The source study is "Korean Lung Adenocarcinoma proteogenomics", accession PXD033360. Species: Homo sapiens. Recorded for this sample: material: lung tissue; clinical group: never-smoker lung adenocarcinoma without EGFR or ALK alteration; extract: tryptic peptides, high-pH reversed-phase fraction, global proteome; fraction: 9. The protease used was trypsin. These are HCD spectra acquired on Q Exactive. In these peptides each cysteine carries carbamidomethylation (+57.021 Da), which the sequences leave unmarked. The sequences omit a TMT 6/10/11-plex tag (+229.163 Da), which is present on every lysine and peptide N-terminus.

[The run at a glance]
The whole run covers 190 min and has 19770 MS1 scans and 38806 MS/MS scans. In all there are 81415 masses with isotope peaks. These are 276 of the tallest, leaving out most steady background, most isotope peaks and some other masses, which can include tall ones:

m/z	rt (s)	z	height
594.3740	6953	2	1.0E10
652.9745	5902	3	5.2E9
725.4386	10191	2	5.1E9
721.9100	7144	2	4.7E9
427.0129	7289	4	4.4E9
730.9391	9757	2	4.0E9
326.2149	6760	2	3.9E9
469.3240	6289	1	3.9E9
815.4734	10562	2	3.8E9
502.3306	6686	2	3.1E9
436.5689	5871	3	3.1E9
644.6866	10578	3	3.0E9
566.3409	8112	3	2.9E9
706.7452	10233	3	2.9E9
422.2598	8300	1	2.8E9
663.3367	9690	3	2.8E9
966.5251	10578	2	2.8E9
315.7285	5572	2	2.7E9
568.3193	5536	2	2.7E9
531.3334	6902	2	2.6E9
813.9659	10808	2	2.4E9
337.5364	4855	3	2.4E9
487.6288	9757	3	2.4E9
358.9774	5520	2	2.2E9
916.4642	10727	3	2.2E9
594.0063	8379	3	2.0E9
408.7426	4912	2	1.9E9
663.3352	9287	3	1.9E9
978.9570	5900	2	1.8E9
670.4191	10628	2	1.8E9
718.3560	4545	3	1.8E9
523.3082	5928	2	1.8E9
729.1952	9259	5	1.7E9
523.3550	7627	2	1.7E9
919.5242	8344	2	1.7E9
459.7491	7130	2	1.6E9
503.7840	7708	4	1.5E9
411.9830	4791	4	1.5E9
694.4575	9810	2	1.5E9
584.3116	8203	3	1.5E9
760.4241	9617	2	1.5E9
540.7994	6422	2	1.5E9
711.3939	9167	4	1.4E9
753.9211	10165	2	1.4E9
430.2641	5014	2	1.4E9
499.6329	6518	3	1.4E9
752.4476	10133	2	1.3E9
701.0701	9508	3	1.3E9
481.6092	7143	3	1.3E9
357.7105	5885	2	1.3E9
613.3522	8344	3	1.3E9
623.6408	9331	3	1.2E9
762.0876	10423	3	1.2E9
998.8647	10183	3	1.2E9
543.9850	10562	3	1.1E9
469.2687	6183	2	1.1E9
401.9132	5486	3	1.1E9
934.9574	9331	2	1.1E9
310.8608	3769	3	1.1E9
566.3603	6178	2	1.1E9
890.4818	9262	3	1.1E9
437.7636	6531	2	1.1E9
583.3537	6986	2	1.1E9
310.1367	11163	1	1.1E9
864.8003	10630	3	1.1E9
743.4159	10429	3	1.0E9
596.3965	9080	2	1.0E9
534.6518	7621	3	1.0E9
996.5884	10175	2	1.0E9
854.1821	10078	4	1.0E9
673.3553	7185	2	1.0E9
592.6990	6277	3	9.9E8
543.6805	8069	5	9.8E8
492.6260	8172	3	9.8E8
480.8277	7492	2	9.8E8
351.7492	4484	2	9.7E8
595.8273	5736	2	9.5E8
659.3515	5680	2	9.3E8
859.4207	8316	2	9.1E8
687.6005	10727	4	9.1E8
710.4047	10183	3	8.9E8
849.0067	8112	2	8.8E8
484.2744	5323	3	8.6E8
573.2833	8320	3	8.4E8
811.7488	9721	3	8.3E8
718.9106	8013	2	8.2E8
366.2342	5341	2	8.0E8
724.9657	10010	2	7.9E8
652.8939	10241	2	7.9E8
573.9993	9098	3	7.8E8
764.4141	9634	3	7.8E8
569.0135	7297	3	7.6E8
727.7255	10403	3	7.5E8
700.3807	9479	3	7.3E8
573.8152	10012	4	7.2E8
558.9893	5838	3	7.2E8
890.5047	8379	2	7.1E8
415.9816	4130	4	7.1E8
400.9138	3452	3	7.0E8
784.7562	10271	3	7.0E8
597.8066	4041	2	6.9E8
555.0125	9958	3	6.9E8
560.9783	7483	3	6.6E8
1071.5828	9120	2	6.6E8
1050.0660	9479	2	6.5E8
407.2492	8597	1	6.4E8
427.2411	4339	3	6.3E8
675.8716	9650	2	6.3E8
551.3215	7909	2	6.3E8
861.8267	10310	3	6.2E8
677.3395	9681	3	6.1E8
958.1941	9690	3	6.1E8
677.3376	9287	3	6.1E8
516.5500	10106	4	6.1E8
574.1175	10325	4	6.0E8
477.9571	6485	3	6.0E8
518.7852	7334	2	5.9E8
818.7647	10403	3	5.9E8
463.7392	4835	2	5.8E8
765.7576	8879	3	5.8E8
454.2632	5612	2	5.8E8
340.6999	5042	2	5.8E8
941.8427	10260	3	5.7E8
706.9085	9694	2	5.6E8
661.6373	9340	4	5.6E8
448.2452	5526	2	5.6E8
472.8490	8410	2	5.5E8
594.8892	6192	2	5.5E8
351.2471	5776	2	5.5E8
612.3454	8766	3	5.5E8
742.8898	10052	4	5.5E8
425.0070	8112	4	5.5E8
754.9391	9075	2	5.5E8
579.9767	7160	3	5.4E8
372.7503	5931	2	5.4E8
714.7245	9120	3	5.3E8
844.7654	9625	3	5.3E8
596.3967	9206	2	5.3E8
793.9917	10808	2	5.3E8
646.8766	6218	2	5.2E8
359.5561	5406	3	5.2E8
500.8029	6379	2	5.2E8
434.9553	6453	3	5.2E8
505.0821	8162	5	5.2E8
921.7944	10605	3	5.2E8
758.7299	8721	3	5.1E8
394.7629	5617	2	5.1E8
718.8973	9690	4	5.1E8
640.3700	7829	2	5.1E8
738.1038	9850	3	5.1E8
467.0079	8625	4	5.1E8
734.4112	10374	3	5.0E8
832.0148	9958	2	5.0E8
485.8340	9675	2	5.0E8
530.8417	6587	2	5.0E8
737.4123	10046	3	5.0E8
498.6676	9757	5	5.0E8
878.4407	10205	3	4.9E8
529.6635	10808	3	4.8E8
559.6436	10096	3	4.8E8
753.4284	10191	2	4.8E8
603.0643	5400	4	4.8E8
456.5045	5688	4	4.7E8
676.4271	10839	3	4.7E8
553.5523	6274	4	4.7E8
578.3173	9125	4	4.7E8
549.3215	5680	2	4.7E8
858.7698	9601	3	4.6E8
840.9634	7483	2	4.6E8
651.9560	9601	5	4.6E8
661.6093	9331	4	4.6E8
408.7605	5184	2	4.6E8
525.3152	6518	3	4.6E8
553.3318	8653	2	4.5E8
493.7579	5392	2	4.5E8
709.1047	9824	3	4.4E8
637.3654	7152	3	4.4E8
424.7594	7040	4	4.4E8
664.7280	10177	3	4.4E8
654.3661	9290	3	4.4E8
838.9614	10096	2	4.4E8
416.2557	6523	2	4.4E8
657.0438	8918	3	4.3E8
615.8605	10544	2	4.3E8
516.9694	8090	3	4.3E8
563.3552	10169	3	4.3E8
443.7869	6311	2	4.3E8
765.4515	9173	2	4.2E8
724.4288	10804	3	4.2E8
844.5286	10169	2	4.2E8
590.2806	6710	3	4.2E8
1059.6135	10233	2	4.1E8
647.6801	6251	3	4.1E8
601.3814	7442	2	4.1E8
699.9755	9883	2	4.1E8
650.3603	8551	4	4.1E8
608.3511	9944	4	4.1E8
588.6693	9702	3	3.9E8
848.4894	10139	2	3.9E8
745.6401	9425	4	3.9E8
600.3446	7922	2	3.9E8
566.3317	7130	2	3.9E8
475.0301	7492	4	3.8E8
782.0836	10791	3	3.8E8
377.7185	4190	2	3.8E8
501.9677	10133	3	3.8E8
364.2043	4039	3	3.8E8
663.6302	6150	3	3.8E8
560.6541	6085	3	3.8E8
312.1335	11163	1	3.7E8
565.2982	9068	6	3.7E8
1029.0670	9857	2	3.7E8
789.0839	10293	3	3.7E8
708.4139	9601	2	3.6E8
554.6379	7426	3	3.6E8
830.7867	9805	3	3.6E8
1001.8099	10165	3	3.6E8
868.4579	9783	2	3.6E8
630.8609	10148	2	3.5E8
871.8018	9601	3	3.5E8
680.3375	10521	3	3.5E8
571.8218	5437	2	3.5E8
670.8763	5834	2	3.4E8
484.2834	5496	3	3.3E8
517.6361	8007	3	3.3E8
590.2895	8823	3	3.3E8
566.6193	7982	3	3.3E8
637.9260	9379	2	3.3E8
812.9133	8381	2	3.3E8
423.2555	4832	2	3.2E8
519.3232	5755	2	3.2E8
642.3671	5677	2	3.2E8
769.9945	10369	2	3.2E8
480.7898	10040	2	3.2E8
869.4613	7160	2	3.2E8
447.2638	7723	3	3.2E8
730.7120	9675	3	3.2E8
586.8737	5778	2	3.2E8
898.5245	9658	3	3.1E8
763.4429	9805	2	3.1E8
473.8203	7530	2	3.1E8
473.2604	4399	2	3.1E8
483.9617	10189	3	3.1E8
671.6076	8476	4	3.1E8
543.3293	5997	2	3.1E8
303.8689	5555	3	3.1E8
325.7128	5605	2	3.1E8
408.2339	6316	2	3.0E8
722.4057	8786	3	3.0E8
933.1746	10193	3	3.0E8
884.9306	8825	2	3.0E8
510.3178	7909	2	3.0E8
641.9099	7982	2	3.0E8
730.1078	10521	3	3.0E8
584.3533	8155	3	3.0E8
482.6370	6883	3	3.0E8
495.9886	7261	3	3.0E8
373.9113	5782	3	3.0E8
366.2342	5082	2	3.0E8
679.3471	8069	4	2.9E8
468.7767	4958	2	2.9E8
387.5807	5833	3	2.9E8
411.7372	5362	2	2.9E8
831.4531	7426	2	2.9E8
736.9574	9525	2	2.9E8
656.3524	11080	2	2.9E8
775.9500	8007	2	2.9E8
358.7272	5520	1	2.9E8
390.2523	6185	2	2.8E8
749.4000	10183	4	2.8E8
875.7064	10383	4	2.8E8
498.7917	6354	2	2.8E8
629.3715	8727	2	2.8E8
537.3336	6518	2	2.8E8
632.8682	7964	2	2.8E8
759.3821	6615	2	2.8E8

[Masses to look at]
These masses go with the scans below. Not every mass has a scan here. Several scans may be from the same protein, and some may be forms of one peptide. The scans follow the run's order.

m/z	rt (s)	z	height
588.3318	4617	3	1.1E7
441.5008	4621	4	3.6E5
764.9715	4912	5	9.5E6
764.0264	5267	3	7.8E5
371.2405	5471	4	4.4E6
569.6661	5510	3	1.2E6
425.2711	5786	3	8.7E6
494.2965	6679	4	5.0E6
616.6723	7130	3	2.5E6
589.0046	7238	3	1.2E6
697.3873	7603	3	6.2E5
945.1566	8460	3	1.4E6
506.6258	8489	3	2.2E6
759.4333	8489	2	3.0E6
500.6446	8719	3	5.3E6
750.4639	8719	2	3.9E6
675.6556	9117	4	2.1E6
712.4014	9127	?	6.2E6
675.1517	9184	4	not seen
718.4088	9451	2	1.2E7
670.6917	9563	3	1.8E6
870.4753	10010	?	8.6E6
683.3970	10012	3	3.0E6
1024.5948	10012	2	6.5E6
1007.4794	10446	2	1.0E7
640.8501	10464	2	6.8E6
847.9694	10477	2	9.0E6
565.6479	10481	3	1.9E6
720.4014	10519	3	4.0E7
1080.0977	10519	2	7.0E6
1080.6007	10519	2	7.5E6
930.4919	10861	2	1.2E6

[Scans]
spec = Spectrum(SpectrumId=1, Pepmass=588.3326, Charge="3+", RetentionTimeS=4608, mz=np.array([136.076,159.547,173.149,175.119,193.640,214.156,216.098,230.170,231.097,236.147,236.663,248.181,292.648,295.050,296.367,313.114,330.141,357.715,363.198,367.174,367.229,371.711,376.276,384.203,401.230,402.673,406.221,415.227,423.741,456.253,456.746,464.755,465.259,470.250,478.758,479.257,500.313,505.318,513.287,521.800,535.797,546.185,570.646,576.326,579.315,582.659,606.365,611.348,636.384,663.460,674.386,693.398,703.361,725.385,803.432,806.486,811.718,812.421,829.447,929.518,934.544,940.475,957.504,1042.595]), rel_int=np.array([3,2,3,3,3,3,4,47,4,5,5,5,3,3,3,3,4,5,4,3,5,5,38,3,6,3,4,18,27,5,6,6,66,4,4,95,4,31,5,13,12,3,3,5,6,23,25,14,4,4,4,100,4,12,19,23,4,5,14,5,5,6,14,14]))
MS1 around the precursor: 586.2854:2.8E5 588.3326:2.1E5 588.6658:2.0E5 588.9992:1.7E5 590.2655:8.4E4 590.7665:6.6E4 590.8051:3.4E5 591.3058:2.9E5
What it could be:
1. RNQNSQISTEK	almost certain
Marked peaks:
  693.398 y4
  479.257 b6^2
  230.170 cleaved tag
  376.276 y1
  505.318 y2
  606.365 y3
  582.659 parent-17^3
  806.486 y5
  415.227 b5^2
  611.348 b3-17
  957.504 b6
  829.447 b5
  725.385 b4-17
  535.797 b7^2
  579.315 b8^2
  940.475 b6-17
  371.711 b4^2
  934.544 y6
  812.421 b5-17
  363.198 b4-17^2
  470.250 b6-18^2
  500.313 b2
  330.141 internal QNS
  216.098 internal SQ
  231.097 internal TE
  406.221 b5-18^2
  193.640 b1^2

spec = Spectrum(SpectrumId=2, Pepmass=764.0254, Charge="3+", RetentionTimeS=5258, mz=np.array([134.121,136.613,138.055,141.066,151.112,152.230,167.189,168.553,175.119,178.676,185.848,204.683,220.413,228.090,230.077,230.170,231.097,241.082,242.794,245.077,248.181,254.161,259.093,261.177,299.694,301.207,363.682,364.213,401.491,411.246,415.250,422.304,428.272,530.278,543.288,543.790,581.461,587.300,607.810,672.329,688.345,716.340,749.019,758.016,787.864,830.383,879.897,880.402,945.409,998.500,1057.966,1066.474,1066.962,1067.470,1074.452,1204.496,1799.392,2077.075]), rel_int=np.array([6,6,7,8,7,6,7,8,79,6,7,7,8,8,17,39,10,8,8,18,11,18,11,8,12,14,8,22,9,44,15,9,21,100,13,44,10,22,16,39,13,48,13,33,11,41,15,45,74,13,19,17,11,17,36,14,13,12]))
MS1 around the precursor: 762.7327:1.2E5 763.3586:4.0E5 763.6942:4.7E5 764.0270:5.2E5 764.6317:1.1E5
What it could be:
1. ANDGEGGDEEAGTEEAVPRR via the M+2 peak	almost certain
Marked peaks:
  530.278 b3
  175.119 y1
  945.409 b8
  716.340 b5
  880.402 y17^2 M+1
  411.246 y3-17
  543.790 y10^2 M+1
  830.383 b7
  230.170 cleaved tag
  672.329 y12^2
  1074.452 b9
  364.213 y6^2
  587.300 b4
  428.272 y3
  254.161 internal PR
  245.077 internal DE
  230.077 internal ND
  607.810 y11^2
  415.250 b2
  879.897 y17^2
  301.207 b1
  688.345 a5
  543.288 y10^2
  299.694 y5^2
  259.093 internal EE
  231.097 internal TE
  241.082 internal EE-18

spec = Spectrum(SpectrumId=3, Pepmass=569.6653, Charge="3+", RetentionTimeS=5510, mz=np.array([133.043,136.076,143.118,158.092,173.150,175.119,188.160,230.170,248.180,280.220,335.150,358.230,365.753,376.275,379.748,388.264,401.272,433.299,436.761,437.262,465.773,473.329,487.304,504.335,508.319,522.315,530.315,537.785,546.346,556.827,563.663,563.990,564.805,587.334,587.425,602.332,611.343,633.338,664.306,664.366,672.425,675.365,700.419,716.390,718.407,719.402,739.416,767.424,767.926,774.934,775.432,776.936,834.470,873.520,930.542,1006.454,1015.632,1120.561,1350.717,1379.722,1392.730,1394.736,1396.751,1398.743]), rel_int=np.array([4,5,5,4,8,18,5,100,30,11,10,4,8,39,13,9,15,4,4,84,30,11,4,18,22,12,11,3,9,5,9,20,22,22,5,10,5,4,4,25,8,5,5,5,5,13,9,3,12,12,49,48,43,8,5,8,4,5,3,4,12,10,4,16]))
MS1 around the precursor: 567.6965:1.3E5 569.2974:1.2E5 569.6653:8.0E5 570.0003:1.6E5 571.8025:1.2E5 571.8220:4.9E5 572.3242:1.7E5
What it could be:
1. KGNDGLCQK	almost certain
Marked peaks:
  230.170 cleaved tag
  437.262 b4^2
  834.470 y5
  376.275 y1
  465.773 b5^2
  664.366 y3
  563.990 parent-17^3
  504.335 y2
  379.748 b3^2
  522.315 b6^2
  602.332 b7^2
  563.663 parent-18^3
  873.520 b4
  587.425 b1
  1120.561 y8
  930.542 b5
  133.043 imm. C(cam)
  487.304 y2-17

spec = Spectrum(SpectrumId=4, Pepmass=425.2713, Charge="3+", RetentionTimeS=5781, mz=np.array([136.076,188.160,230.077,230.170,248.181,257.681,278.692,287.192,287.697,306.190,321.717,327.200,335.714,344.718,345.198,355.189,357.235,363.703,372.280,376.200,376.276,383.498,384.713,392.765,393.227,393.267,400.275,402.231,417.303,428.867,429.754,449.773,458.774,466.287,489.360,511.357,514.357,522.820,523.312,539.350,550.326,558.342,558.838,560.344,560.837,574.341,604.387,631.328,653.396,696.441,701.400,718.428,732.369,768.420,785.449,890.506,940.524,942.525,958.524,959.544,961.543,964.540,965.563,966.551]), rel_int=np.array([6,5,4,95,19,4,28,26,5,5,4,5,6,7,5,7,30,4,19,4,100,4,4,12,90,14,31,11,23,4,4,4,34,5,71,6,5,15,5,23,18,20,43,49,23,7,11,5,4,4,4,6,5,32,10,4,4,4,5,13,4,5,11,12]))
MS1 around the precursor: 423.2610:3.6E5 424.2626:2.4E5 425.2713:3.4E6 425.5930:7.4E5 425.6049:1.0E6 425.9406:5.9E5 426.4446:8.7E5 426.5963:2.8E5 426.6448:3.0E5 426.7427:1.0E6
What it could be:
1. GLRNDLK	almost certain
Marked peaks:
  376.276 y1
  230.170 cleaved tag
  393.227 b5^2
  489.360 y2
  768.420 b5-17
  400.275 b2
  278.692 b3^2
  287.192 b1
  539.350 b3-17
  372.280 a2
  604.387 y3
  785.449 b5
  718.428 y4
  335.714 b4^2
  327.200 b4-17^2
  230.077 internal ND
  701.400 y4-17
  653.396 b4-17
  384.713 b5-17^2
  449.773 b6^2

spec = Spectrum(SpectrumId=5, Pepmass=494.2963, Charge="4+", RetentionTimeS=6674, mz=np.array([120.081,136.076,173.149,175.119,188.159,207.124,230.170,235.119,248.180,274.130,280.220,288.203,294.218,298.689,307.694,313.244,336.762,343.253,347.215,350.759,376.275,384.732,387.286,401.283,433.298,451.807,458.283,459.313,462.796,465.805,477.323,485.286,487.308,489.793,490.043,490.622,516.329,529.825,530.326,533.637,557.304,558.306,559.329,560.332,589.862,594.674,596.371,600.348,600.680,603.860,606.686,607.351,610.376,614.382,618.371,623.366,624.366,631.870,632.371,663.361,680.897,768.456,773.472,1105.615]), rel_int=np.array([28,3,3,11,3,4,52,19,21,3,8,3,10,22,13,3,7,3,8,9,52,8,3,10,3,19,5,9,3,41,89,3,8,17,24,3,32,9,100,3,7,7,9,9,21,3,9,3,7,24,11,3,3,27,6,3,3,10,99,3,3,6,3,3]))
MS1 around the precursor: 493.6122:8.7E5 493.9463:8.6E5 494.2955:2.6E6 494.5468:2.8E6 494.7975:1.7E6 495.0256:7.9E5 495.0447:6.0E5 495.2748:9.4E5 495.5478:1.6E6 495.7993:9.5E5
What it could be:
1. KLTEEFGPHTK	almost certain
Marked peaks:
  530.326 b5^2
  632.371 b7^2
  477.323 y2
  230.170 cleaved tag
  376.275 y1
  465.805 b4^2
  120.081 imm. F
  614.382 y3
  603.860 b6^2
  490.043 parent-17^4
  298.689 y3-18^2
  235.119 internal PH
  489.793 parent-18^4
  307.694 y3^2
  294.218 b1^2
  401.283 b3^2
  459.313 y2-18
  596.371 y3-18
  350.759 b2^2
  347.215 y4-18^2
  384.732 y5^2
  768.456 y5
  207.124 internal PH-28
  680.897 b8^2
  533.637 b10^3
  623.366 b7-18^2

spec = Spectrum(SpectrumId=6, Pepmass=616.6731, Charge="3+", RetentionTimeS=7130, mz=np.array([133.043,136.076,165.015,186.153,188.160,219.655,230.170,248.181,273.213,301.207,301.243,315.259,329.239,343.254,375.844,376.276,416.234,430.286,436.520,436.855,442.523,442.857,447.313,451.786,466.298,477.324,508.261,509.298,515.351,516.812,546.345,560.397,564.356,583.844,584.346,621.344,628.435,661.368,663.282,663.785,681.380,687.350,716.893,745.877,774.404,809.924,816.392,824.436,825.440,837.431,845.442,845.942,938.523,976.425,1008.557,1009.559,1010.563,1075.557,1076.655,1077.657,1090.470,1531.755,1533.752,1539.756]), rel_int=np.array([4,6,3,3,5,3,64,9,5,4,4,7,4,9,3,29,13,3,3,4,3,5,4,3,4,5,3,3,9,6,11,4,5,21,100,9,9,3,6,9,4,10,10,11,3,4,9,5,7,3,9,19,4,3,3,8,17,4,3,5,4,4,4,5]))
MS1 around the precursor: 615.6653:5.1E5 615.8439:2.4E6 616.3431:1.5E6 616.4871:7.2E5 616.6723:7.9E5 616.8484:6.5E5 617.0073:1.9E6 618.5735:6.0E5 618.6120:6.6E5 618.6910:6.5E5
What it could be:
1. ADAEAECNILRK	almost certain
Marked peaks:
  230.170 cleaved tag
  376.276 y1
  416.234 b2
  716.893 y10^2
  687.350 b5
  515.351 y2-17
  628.435 y3-17
  816.392 b6
  516.812 y6^2
  273.213 a1
  301.207 b1
  1090.470 b8
  133.043 imm. C(cam)
  681.380 y9^2
  976.425 b7
  774.404 y11^2

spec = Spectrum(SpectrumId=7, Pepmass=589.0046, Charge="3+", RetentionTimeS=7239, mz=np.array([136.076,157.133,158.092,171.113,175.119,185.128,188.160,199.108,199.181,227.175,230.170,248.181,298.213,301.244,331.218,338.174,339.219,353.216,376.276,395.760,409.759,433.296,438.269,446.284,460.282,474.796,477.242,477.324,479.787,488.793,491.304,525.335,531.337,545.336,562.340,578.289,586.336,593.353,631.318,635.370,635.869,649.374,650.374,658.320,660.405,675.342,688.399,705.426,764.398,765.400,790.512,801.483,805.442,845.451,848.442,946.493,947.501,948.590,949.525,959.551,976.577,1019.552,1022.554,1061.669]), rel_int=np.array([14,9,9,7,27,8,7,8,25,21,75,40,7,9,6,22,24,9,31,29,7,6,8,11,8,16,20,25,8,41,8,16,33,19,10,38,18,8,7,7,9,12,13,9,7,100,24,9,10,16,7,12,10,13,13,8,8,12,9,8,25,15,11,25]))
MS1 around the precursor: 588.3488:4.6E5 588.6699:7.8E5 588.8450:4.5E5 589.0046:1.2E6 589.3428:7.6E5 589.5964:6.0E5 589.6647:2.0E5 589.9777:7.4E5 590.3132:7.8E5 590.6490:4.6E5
What it could be:
1. RVGYLTGLPTTNSR via the M+1 peak	almost certain
Marked peaks:
  675.342 y6
  230.170 cleaved tag
  488.793 b7^2
  578.289 y5
  175.119 y1
  976.577 b7
  688.399 b4-17
  338.174 y6^2
  477.242 y4
  545.336 b8^2
  525.335 b3-17
  136.076 imm. Y
  845.451 y8
  801.483 b5-17
  705.426 b4
  353.216 b4^2
  158.092 y1-17
  658.320 y6-17
  635.869 b10-17^2
  947.501 y9 M+1
  460.282 b6^2
  479.787 b7-18^2
  199.108 internal PT
  946.493 y9
  959.551 b7-17
  409.759 b5^2
  171.113 internal GL

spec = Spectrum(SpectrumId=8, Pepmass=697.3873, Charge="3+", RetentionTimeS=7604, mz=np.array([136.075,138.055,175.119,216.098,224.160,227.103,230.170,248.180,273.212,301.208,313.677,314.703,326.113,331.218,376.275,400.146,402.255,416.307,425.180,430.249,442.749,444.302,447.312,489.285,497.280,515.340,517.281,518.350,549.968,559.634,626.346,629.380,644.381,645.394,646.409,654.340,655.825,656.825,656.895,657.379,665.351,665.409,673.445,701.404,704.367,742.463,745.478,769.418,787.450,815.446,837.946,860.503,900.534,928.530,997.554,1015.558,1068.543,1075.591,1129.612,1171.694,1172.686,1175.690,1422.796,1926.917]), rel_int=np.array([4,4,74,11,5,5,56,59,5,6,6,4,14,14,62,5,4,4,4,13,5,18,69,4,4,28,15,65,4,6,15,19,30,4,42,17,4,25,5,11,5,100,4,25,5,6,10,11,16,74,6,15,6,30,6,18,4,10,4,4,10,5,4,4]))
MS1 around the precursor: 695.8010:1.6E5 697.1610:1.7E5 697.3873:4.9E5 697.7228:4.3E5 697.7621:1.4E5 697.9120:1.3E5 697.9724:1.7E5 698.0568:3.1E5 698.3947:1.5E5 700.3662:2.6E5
What it could be:
1. TIAQ(+0.98)GNLSNTDVQAAK	almost certain
Marked peaks:
  815.446 b6
  447.312 y2
  518.350 y3
  376.275 y1
  230.170 cleaved tag
  646.409 y4
  928.530 b7
  644.381 b4
  515.340 b3
  701.404 b5
  629.380 y4-17
  1015.558 b8
  444.302 b2
  787.450 a6
  860.503 y6
  331.218 b1
  216.098 internal NT
  745.478 y5
  1075.591 y8
  900.534 a7
  997.554 b8-18
  224.160 y2^2
  1129.612 b9
  416.307 a2

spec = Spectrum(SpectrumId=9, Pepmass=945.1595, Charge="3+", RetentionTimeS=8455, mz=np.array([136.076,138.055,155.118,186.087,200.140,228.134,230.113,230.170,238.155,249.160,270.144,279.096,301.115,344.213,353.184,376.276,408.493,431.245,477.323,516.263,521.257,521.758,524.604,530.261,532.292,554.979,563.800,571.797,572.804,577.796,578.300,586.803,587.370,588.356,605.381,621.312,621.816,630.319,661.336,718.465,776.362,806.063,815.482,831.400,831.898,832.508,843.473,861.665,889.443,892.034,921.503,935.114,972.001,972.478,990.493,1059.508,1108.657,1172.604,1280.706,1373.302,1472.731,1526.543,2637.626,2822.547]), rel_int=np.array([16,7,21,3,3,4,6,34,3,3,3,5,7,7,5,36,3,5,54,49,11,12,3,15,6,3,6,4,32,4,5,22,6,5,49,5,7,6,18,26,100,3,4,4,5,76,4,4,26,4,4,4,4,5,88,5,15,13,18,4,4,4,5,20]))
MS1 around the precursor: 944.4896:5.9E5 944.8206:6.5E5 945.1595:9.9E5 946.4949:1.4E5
What it could be:
1. NSTEDIM(+15.99)SLSTQGDYINLQTK via the M+1 peak	highly likely
Marked peaks:
  776.362 b5
  832.508 y5
  477.323 y2
  605.381 y3
  376.276 y1
  230.170 cleaved tag
  889.443 b6
  718.465 y4
  1280.706 y9
  661.336 b4
  136.076 imm. Y
  1108.657 y7
  1172.604 b9-64
  344.213 b1
  301.115 internal QGD
  532.292 b3
  230.113 internal TQ
  587.370 y3-18
  431.245 b2
  972.478 b7-64
  588.356 y3-17
  279.096 internal DY
  1059.508 b8-64
  228.134 internal IN
  815.482 y5-17
  186.087 internal QG
  200.140 internal IN-28

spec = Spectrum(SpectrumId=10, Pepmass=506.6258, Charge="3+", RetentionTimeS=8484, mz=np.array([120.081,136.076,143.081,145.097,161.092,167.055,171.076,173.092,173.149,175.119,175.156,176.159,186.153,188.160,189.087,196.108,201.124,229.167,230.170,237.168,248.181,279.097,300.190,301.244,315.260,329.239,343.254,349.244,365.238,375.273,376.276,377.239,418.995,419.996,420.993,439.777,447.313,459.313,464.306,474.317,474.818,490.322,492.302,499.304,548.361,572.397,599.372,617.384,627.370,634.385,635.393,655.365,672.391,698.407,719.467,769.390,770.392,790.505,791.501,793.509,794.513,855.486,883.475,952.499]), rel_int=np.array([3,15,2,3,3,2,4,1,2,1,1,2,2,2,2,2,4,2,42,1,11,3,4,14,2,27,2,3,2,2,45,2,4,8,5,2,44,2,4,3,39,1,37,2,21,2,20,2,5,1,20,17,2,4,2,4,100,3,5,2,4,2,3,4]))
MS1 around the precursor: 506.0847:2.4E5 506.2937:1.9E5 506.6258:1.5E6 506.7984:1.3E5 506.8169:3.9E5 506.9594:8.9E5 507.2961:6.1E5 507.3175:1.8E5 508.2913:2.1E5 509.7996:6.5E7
What it could be:
1. VYYDISTAK	almost certain
Marked peaks:
  770.392 b4
  376.276 y1
  447.313 y2
  230.170 cleaved tag
  492.302 b2
  329.239 b1
  548.361 y3
  635.393 y4
  655.365 b3
  136.076 imm. Y
  301.244 a1
  627.370 a3
  201.124 internal IS
  464.306 a2
  171.076 internal ST-18
  952.499 b6-18
  145.097 internal TA-28
  279.097 internal YD
  883.475 b5
  161.092 internal ST-28
  855.486 a5
  189.087 internal ST
  617.384 y4-18
  173.092 internal TA

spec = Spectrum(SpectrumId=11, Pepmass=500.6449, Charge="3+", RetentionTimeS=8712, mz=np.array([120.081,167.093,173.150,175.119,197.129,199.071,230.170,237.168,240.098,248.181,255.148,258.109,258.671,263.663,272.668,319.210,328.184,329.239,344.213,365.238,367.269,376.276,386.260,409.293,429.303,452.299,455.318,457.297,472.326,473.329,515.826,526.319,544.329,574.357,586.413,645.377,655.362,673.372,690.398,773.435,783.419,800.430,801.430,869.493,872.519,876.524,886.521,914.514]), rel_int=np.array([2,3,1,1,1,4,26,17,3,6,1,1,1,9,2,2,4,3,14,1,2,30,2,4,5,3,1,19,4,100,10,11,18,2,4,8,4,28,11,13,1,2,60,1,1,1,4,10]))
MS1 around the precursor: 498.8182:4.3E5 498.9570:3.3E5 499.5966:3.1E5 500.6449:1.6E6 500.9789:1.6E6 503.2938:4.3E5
What it could be:
1. NLSEQLLPK	almost certain
Marked peaks:
  473.329 y2
  801.430 b5
  376.276 y1
  673.372 b4
  230.170 cleaved tag
  457.297 b2
  544.329 b3
  237.168 y2^2
  344.213 b1
  773.435 a5
  526.319 b3-18
  914.514 b6
  645.377 a4
  429.303 a2
  586.413 y3
  655.362 b4-18
  886.521 a6
  240.098 internal EQ-18
  258.109 internal EQ
  783.419 b5-18
  455.318 y2-18

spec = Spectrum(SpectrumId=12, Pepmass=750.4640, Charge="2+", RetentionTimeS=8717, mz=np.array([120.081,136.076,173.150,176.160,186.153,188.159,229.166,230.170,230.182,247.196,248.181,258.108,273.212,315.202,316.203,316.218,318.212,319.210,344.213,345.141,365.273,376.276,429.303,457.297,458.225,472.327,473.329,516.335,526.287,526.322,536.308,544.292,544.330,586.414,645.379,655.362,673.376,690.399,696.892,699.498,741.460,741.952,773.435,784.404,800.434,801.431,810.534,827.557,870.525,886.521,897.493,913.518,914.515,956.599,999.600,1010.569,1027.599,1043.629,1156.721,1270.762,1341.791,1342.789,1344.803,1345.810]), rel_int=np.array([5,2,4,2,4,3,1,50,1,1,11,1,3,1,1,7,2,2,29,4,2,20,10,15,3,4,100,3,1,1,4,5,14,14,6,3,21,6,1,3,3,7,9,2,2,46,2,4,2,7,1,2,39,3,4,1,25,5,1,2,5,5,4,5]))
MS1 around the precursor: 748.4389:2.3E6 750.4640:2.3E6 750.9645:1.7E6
Same neutral mass as scan 11, at another charge and at about the same time. The peaks in common include that scan's b2, b3, b4, b5, b6, y1, y2 and y3.
What it could be:
1. NLSEQLLPK	almost certain
Marked peaks:
  473.329 y2
  230.170 cleaved tag
  801.431 b5
  914.515 b6
  344.213 b1
  1027.599 b7
  673.376 b4
  376.276 y1
  457.297 b2
  544.330 b3
  586.414 y3
  429.303 a2
  773.435 a5
  316.218 a1
  741.952 parent-17^2
  886.521 a6
  645.379 a4
  1043.629 y7
  999.600 a7
  827.557 y5
  345.141 internal SEQ
  458.225 internal LSEQ
  699.498 y4
  655.362 b4-18
  741.460 parent-18^2
  956.599 y6
  516.335 a3
  810.534 y5-17
  784.404 b5-17
  1156.721 y8
  897.493 b6-17
  1010.569 b7-17
  526.322 b3-18
  258.108 internal EQ

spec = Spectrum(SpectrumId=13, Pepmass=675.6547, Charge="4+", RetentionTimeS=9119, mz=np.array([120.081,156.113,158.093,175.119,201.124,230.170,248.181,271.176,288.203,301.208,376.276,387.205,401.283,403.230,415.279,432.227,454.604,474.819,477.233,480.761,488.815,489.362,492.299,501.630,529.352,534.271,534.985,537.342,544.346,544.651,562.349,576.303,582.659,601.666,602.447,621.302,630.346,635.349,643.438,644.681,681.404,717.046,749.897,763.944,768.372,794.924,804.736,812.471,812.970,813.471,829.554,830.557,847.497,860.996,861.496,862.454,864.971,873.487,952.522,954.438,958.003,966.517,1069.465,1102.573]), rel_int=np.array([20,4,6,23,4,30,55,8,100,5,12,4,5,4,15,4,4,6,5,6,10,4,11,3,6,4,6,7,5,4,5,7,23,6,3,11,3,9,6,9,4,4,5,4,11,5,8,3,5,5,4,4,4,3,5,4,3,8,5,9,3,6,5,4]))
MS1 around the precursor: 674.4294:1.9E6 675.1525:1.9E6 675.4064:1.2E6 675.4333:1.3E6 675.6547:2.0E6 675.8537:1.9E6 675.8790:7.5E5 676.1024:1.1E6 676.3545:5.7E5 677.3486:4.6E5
What it could be:
1. KIEFPPPNEEARLDILK via the M+3 peak	almost certain
Marked peaks:
  230.170 cleaved tag
  120.081 imm. F
  415.279 b3^2
  376.276 y1
  488.815 b4^2
  537.342 b5^2
  529.352 y7^2
  813.471 y12^2 M+2
  861.496 y13^2 M+1
  812.970 y12^2 M+1
  489.362 y2
  763.944 y11^2
  830.557 y5
  829.554 b3
  860.996 y13^2
  602.447 y3
  812.471 y12^2

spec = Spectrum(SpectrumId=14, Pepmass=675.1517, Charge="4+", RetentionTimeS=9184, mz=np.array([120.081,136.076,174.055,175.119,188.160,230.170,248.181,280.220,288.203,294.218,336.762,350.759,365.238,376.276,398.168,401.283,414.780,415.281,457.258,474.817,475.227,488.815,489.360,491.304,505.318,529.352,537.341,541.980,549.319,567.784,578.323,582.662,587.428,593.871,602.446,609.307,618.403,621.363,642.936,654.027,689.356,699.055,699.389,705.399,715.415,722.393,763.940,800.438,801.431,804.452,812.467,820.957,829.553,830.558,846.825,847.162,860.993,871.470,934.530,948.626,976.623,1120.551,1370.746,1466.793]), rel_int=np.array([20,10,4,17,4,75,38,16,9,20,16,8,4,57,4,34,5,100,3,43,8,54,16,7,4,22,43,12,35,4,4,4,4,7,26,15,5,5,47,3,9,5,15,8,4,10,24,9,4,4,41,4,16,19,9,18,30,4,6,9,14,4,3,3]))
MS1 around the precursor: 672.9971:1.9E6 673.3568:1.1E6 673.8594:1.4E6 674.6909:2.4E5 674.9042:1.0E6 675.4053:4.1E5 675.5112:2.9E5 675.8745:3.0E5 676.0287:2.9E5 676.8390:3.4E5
What it could be:
1. KIEFPPPNEEARLDILK via the M+1 peak	almost certain
Marked peaks:
  415.281 b3^2
  230.170 cleaved tag
  376.276 y1
  488.815 b4^2
  537.341 b5^2
  812.467 y12^2
  860.993 y13^2
  602.446 y3
  763.940 y11^2
  529.352 y7^2
  120.081 imm. F
  294.218 b1^2
  830.558 y5
  489.360 y2
  829.553 b3
  699.389 b14^3 M+1
  976.623 b4
  541.980 y12^3
  948.626 a4
  350.759 b2^2
  593.871 y8^2
  934.530 y14^2
  699.055 b14^3
  715.415 y10^2
  587.428 b1

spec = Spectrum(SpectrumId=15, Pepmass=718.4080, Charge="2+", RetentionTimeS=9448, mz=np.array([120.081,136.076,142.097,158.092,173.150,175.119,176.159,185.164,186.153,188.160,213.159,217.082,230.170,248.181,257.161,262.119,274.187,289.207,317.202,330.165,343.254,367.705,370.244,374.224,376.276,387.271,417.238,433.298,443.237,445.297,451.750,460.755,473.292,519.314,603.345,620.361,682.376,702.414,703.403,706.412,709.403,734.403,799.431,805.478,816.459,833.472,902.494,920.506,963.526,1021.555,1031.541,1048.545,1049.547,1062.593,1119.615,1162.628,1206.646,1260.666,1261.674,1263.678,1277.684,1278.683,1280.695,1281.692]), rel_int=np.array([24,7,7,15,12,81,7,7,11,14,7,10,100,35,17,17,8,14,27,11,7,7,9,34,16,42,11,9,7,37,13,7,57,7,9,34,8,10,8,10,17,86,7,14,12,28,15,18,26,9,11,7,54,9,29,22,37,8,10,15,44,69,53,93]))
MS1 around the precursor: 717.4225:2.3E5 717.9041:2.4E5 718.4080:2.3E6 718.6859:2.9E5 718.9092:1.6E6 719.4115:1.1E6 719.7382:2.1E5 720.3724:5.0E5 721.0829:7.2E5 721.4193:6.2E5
What it could be:
1. SGVFNVSELVR	almost certain
Marked peaks:
  230.170 cleaved tag
  734.403 b5
  175.119 y1
  473.292 b3
  1049.547 b8
  387.271 y3
  445.297 a3
  620.361 b4
  374.224 b2
  1119.615 y10
  833.472 b6
  317.202 b1
  963.526 y8
  120.081 imm. F
  1162.628 b9
  920.506 b7
  257.161 y2-17
  709.403 parent-18^2
  262.119 internal FN
  902.494 b7-18
  158.092 y1-17
  289.207 a1
  805.478 a6
  816.459 y7
  1031.541 b8-18
  330.165 internal SEL
  217.082 internal SE
  702.414 y6
  706.412 a5
  1062.593 y9
  603.345 y5
  1021.555 a8
  370.244 y3-17
  274.187 y2
  799.431 y7-17
  213.159 internal LV
  185.164 internal LV-28

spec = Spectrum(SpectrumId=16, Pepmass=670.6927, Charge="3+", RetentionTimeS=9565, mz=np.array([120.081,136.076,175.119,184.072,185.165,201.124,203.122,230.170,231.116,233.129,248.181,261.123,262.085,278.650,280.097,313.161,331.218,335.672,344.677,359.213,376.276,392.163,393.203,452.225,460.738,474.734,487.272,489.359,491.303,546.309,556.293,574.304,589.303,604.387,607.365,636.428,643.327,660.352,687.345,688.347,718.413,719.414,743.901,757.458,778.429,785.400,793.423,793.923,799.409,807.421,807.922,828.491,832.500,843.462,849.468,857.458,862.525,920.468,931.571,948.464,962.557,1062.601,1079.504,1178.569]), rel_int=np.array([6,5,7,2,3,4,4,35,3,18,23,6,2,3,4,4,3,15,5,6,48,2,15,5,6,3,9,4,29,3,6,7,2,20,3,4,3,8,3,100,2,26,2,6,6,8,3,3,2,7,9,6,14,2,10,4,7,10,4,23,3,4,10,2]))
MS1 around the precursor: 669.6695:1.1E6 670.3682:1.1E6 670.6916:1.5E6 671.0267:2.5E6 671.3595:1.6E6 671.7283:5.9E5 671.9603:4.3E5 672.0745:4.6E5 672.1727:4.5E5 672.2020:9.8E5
What it could be:
1. EQSNPYMVLDIDK	almost certain
Marked peaks:
  688.347 b4
  376.276 y1
  230.170 cleaved tag
  491.303 y2
  719.414 y4
  948.464 b6
  604.387 y3
  233.129 internal PY-28
  832.500 y5
  1079.504 b7
  920.468 a6
  487.272 b2
  660.352 a4
  785.400 b5
  574.304 b3
  359.213 b1
  261.123 internal PY
  556.293 b3-18
  136.076 imm. Y
  931.571 y6
  203.122 internal MV-28
  1062.601 y7
  546.309 a3
  231.116 internal MV
  331.218 a1
  392.163 internal PYM
  1178.569 b8

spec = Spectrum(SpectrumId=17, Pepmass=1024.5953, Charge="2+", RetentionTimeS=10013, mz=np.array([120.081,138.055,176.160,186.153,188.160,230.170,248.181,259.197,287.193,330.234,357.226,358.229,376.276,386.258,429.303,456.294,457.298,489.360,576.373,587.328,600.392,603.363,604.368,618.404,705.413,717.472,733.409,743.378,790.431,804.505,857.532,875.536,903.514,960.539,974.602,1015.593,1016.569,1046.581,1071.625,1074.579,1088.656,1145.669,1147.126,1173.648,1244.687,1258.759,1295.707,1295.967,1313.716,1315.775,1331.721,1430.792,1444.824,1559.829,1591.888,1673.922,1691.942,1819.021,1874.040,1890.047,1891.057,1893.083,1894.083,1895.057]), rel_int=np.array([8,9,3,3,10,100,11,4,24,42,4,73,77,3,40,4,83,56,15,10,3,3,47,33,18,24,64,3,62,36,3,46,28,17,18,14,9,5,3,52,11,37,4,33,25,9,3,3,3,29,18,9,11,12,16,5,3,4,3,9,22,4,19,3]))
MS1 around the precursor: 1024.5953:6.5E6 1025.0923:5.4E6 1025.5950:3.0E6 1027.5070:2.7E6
What it could be:
1. GAVFEGLGNVASVELK	almost certain
Marked peaks:
  230.170 cleaved tag
  457.298 b3
  376.276 y1
  358.229 b2
  733.409 b5
  790.431 b6
  489.360 y2
  1074.579 b9
  604.368 b4
  875.536 y6
  330.234 a2
  429.303 a3
  1145.669 y9
  804.505 y5
  1173.648 b10
  618.404 y3
  1315.775 y11
  903.514 b7
  1244.687 b11
  287.193 b1
  717.472 y4
  705.413 a5
  1331.721 b12
  974.602 y7
  960.539 b8
  1591.888 y13
  576.373 a4
  1015.593 parent-18^2
  1559.829 b14
  1444.824 y12
  1088.656 y8
  1430.792 b13
  1258.759 y10
  120.081 imm. F
  1673.922 y14-17
  1046.581 a9
  259.197 a1
  1313.716 b12-18
  600.392 y3-18
  857.532 y6-18
  1071.625 y8-17

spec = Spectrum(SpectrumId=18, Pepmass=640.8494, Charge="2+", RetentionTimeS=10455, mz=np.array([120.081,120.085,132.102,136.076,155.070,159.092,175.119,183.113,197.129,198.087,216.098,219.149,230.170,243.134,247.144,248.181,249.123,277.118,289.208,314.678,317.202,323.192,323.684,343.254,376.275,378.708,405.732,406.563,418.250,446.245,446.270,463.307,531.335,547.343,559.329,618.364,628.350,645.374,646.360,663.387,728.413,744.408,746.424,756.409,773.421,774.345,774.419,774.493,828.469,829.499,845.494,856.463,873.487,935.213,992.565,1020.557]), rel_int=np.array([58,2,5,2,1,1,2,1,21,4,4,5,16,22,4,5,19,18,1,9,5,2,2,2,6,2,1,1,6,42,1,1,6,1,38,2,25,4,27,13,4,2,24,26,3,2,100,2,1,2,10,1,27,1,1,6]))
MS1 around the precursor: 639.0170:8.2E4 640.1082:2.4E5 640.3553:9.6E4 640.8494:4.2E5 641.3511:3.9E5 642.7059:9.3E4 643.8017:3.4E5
What it could be:
1. SEISQVFEI	almost certain
Marked peaks:
  774.419 b5
  120.081 imm. F
  446.245 b2
  559.329 b3
  646.360 b4
  873.487 b6
  756.409 b5-18
  628.350 b4-18
  746.424 a5
  243.134 y2-18
  249.123 internal FE-28
  277.118 internal FE
  230.170 cleaved tag
  845.494 a6
  418.250 a2
  1020.557 b7
  531.335 a3
  317.202 b1
  219.149 internal VF-28
  132.102 y1
  216.098 internal SQ
  198.087 internal SQ-18
  247.144 internal VF
  618.364 a4
  856.463 b6-17
  289.208 a1
  992.565 a7

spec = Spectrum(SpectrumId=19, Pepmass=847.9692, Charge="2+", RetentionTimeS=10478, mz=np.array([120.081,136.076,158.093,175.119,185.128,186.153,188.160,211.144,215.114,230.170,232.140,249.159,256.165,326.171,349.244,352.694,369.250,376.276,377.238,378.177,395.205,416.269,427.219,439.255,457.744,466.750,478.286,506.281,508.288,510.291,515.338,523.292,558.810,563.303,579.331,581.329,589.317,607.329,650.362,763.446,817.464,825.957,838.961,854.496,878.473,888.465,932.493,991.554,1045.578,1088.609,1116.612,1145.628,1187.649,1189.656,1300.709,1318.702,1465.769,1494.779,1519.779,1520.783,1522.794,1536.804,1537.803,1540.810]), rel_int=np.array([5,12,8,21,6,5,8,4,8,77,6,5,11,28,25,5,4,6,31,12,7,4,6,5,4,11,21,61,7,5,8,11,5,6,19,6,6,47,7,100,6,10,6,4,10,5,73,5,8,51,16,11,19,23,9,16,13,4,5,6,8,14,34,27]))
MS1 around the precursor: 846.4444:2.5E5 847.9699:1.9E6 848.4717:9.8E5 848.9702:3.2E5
What it could be:
1. FETPLDLAALYGR	almost certain
Marked peaks:
  763.446 y7
  230.170 cleaved tag
  932.493 b6
  506.281 b2
  1088.609 y10
  607.329 b3
  377.238 b1
  326.171 internal PLD
  349.244 a1
  1189.656 y11
  478.286 a2
  175.119 y1
  1187.649 b9
  1116.612 b8
  1318.702 y12
  378.177 y3-17
  136.076 imm. Y
  256.165 internal LAA
  878.473 y8
  158.093 y1-17
  1045.578 b7
  215.114 y2-17
  650.362 y6
  395.205 y3
  508.288 y4
  838.961 parent-18^2
  581.329 internal PLDLAA
  817.464 b5
  232.140 y2
  589.317 b3-18
  427.219 internal TPLD
  185.128 internal LA
  510.291 internal PLDLA
  991.554 y9
  120.081 imm. F
  439.255 internal PLDL
  211.144 internal PL
  369.250 internal LAAL

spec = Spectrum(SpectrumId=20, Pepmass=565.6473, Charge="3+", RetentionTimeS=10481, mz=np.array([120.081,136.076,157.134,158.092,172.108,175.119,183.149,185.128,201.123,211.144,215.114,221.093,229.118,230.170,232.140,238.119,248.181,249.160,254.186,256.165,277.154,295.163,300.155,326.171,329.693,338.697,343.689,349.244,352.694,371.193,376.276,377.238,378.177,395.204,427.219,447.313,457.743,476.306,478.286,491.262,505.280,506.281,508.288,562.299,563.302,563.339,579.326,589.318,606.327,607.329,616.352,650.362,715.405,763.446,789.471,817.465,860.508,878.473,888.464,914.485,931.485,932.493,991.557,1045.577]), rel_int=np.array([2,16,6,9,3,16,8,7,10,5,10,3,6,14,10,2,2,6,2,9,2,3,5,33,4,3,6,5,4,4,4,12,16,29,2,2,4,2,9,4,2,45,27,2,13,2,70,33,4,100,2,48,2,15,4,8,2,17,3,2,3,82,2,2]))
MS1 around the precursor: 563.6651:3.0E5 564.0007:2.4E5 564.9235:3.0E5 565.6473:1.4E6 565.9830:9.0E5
Same neutral mass as scan 19, at another charge and at about the same time. Shared peaks include scan 19's y1, y2, y3, y4, y6, y7, y8 and y9.
What it could be:
1. FETPLDLAALYGR	almost certain
Marked peaks:
  607.329 b3
  932.493 b6
  579.326 y5
  650.362 y6
  506.281 b2
  589.318 b3-18
  326.171 internal PLD
  395.204 y3
  508.288 y4
  878.473 y8
  175.119 y1
  378.177 y3-17
  136.076 imm. Y
  763.446 y7
  230.170 cleaved tag
  377.238 b1
  215.114 y2-17
  201.123 internal LD-28
  232.140 y2
  256.165 internal LAA
  158.092 y1-17
  478.286 a2
  183.149 internal PL-28
  817.465 b5
  185.128 internal LA
  157.134 internal LA-28
  229.118 internal LD
  249.160 internal LY-28
  349.244 a1
  211.144 internal PL
  300.155 internal DLA
  371.193 internal DLAA
  789.471 a5
  491.262 y4-17
  221.093 internal YG
  914.485 b6-18
  277.154 internal LY
  991.557 y9
  1045.577 b7
  562.299 y5-17
  427.219 internal TPLD
  120.081 imm. F

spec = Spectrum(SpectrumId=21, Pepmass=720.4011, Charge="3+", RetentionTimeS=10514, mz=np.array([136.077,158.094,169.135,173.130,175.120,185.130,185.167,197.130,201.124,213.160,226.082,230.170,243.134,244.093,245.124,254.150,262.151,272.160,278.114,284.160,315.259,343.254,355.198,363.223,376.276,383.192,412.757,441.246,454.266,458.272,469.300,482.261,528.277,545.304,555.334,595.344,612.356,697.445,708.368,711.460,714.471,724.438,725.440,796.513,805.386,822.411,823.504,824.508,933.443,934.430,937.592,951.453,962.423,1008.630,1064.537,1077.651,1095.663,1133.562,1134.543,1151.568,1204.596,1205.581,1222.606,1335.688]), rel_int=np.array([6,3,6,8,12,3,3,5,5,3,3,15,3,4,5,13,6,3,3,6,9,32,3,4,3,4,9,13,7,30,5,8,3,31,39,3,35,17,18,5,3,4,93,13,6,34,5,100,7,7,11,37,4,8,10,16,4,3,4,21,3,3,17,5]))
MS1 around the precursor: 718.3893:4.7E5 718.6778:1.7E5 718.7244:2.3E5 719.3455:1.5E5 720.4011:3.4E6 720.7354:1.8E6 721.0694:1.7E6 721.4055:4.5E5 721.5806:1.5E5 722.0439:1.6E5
What it could be:
1. LPN(+0.98)GLVIASLENYSPVSR	almost certain
Marked peaks:
  824.508 b6
  725.440 b5
  555.334 b3
  951.453 y8
  612.356 b4
  822.411 y7
  343.254 b1
  545.304 y5
  458.272 y4
  1151.568 y10
  708.368 y6
  697.445 a5
  1222.606 y11
  1077.651 b9-18
  230.170 cleaved tag
  441.246 y4-17
  796.513 a6
  254.150 internal IAS-18
  175.120 y1
  937.592 b7
  1064.537 y9
  315.259 a1
  482.261 internal PN(+0.98)GLV
  1008.630 b8
  173.130 internal SL-28
  933.443 y8-18
  934.430 y8-17
  169.135 internal PV-28
  284.160 internal SPV
  136.077 imm. Y
  262.151 y2
  805.386 y7-17
  245.124 y2-17
  201.124 internal SL
  197.130 internal PV
  1335.688 y12
  1134.543 y10-17
  1095.663 b9
  244.093 internal EN
  383.192 internal PN(+0.98)GL
  278.114 internal NY
  226.082 internal EN-18
  185.130 internal IA
  1204.596 y11-18
  243.134 internal LE
  185.167 internal LV-28
  1133.562 y10-18
  528.277 y5-17
  595.344 internal PN(+0.98)GLVI
  1205.581 y11-17
  213.160 internal LV
  272.160 internal IAS
  158.094 y1-17

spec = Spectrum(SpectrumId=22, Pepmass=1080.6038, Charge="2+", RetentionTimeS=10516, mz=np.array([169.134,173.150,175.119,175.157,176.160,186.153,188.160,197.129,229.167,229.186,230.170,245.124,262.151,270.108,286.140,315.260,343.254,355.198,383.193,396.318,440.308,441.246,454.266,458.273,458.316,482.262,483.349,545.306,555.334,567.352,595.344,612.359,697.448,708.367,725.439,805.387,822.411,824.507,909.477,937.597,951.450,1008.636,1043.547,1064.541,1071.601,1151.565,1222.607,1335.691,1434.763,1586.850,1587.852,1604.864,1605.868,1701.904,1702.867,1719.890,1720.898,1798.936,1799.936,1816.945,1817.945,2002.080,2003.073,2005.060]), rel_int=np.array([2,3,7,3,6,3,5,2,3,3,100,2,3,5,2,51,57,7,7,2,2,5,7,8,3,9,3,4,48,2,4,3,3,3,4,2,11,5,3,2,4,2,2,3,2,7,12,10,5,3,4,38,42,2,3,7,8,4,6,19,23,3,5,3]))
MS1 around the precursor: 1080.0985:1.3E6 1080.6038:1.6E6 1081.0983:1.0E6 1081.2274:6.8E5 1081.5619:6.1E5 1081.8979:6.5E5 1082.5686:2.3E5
What it could be:
1. LPN(+0.98)GLVIASLENYSPVSR via the M+1 peak	highly likely
Marked peaks:
  230.170 cleaved tag
  343.254 b1
  315.260 a1
  555.334 b3
  1605.868 y15 M+1
  1604.864 y15
  1817.945 y17 M+1
  1816.945 y17
  1222.607 y11
  822.411 y7
  1335.691 y12
  482.262 internal PN(+0.98)GLV
  1720.898 y16 M+1
  458.273 y4
  175.119 y1
  383.193 internal PN(+0.98)GL
  1719.890 y16
  1151.565 y10
  1799.936 y17-17
  441.246 y4-17
  1434.763 y13
  824.507 b6
  270.108 internal PN(+0.98)G
  545.306 y5
  595.344 internal PN(+0.98)GLVI
  1587.852 y15-17
  1798.936 y17-18
  725.439 b5
  951.450 y8
  708.367 y6
  1586.850 y15-18
  612.359 b4
  1064.541 y9
  262.151 y2
  1702.867 y16-17
  697.448 a5
  805.387 y7-17
  937.597 b7
  440.308 b2
  197.129 internal PV
  169.134 internal PV-28
  245.124 y2-17
  1008.636 b8
  286.140 internal N(+0.98)GL

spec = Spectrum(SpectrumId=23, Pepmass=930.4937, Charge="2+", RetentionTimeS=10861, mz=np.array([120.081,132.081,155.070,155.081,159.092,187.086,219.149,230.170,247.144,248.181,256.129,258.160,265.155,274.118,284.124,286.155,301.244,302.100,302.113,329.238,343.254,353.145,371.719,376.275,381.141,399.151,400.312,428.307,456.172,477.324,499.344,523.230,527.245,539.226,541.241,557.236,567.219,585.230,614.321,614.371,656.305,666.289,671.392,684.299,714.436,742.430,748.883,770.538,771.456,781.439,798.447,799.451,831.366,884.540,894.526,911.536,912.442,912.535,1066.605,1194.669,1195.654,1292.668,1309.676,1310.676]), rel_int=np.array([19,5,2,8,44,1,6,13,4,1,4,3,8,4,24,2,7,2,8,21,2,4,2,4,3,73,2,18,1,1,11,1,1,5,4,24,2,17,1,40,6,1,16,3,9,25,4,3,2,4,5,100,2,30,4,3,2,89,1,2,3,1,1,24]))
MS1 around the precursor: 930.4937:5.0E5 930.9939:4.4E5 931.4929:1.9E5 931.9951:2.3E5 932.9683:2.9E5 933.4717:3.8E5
What it could be: no reliable match

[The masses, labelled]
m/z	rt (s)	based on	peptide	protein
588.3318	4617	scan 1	RNQNSQISTEK	ROCK2
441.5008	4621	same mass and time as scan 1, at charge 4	RNQNSQISTEK	ROCK2
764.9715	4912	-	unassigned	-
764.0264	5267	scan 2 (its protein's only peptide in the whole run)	ANDGEGGDEEAGTEEAVPRR via the M+2 peak	CDC42EP4 (rests on one peptide)
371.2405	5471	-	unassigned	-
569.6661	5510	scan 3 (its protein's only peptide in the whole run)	KGNDGLCQK	HCK (rests on one peptide)
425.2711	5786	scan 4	GLRNDLK	NAA15 (or a close relative)
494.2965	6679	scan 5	KLTEEFGPHTK	NCKAP1L
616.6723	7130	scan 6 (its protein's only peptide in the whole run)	ADAEAECNILRK	SGF29 (rests on one peptide)
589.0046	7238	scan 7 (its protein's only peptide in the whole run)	RVGYLTGLPTTNSR via the M+1 peak	ANKS1A (rests on one peptide)
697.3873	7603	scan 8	TIAQ(+0.98)GNLSNTDVQAAK	UQCRC2
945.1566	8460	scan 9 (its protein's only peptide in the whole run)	NSTEDIM(+15.99)SLSTQGDYINLQTK via the M+1 peak	RAB29 (rests on one peptide)
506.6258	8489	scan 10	VYYDISTAK	ROCK2
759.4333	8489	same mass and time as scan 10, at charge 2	VYYDISTAK	ROCK2
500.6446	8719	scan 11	NLSEQLLPK	NCKAP1L
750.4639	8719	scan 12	NLSEQLLPK	NCKAP1L
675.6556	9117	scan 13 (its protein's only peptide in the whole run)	KIEFPPPNEEARLDILK via the M+3 peak	PSMC5 (rests on one peptide)
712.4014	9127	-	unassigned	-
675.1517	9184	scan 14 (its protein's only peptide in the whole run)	KIEFPPPNEEARLDILK via the M+1 peak	PSMC5 (rests on one peptide)
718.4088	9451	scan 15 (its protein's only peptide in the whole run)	SGVFNVSELVR	NFIB (rests on one peptide)
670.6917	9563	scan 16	EQSNPYMVLDIDK	ROCK2
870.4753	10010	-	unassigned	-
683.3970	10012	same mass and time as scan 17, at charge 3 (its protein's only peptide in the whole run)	GAVFEGLGNVASVELK	C17orf75 (rests on one peptide)
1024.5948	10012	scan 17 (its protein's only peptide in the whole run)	GAVFEGLGNVASVELK	C17orf75 (rests on one peptide)
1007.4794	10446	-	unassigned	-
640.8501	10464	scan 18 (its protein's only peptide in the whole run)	SEISQVFEI	STAU1 (rests on one peptide)
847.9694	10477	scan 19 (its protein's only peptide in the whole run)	FETPLDLAALYGR	ANKS1A (rests on one peptide)
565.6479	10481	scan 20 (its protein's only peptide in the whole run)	FETPLDLAALYGR	ANKS1A (rests on one peptide)
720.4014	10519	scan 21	LPN(+0.98)GLVIASLENYSPVSR	UQCRC2
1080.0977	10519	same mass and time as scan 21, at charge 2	LPN(+0.98)GLVIASLENYSPVSR	UQCRC2
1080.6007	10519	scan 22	LPN(+0.98)GLVIASLENYSPVSR via the M+1 peak	UQCRC2
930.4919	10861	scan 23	unassigned	-

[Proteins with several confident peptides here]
- Scans 1, 10 and 16: 3 peptides of Rho-associated protein kinase 2 (ROCK2, O75116). These scans cover residues 546-556, 1192-1204 and 1317-1325 of its 1388 residues.
- Scans 5, 11 and 12: 2 peptides of Nck-associated protein 1-like (NCKAP1L, P55160). These scans cover residues 189-199 and 622-630 of its 1127 residues.
- Scans 7, 19 and 20: 2 peptides of Ankyrin repeat and SAM domain-containing protein 1A (ANKS1A, Q92625). These scans cover residues 182-194 and 565-578 of its 1134 residues.
- Scans 8, 21 and 22: 2 peptides of Cytochrome b-c1 complex subunit 2, mitochondrial (UQCRC2, P22695). These scans cover residues 43-60 and 360-375 of its 453 residues.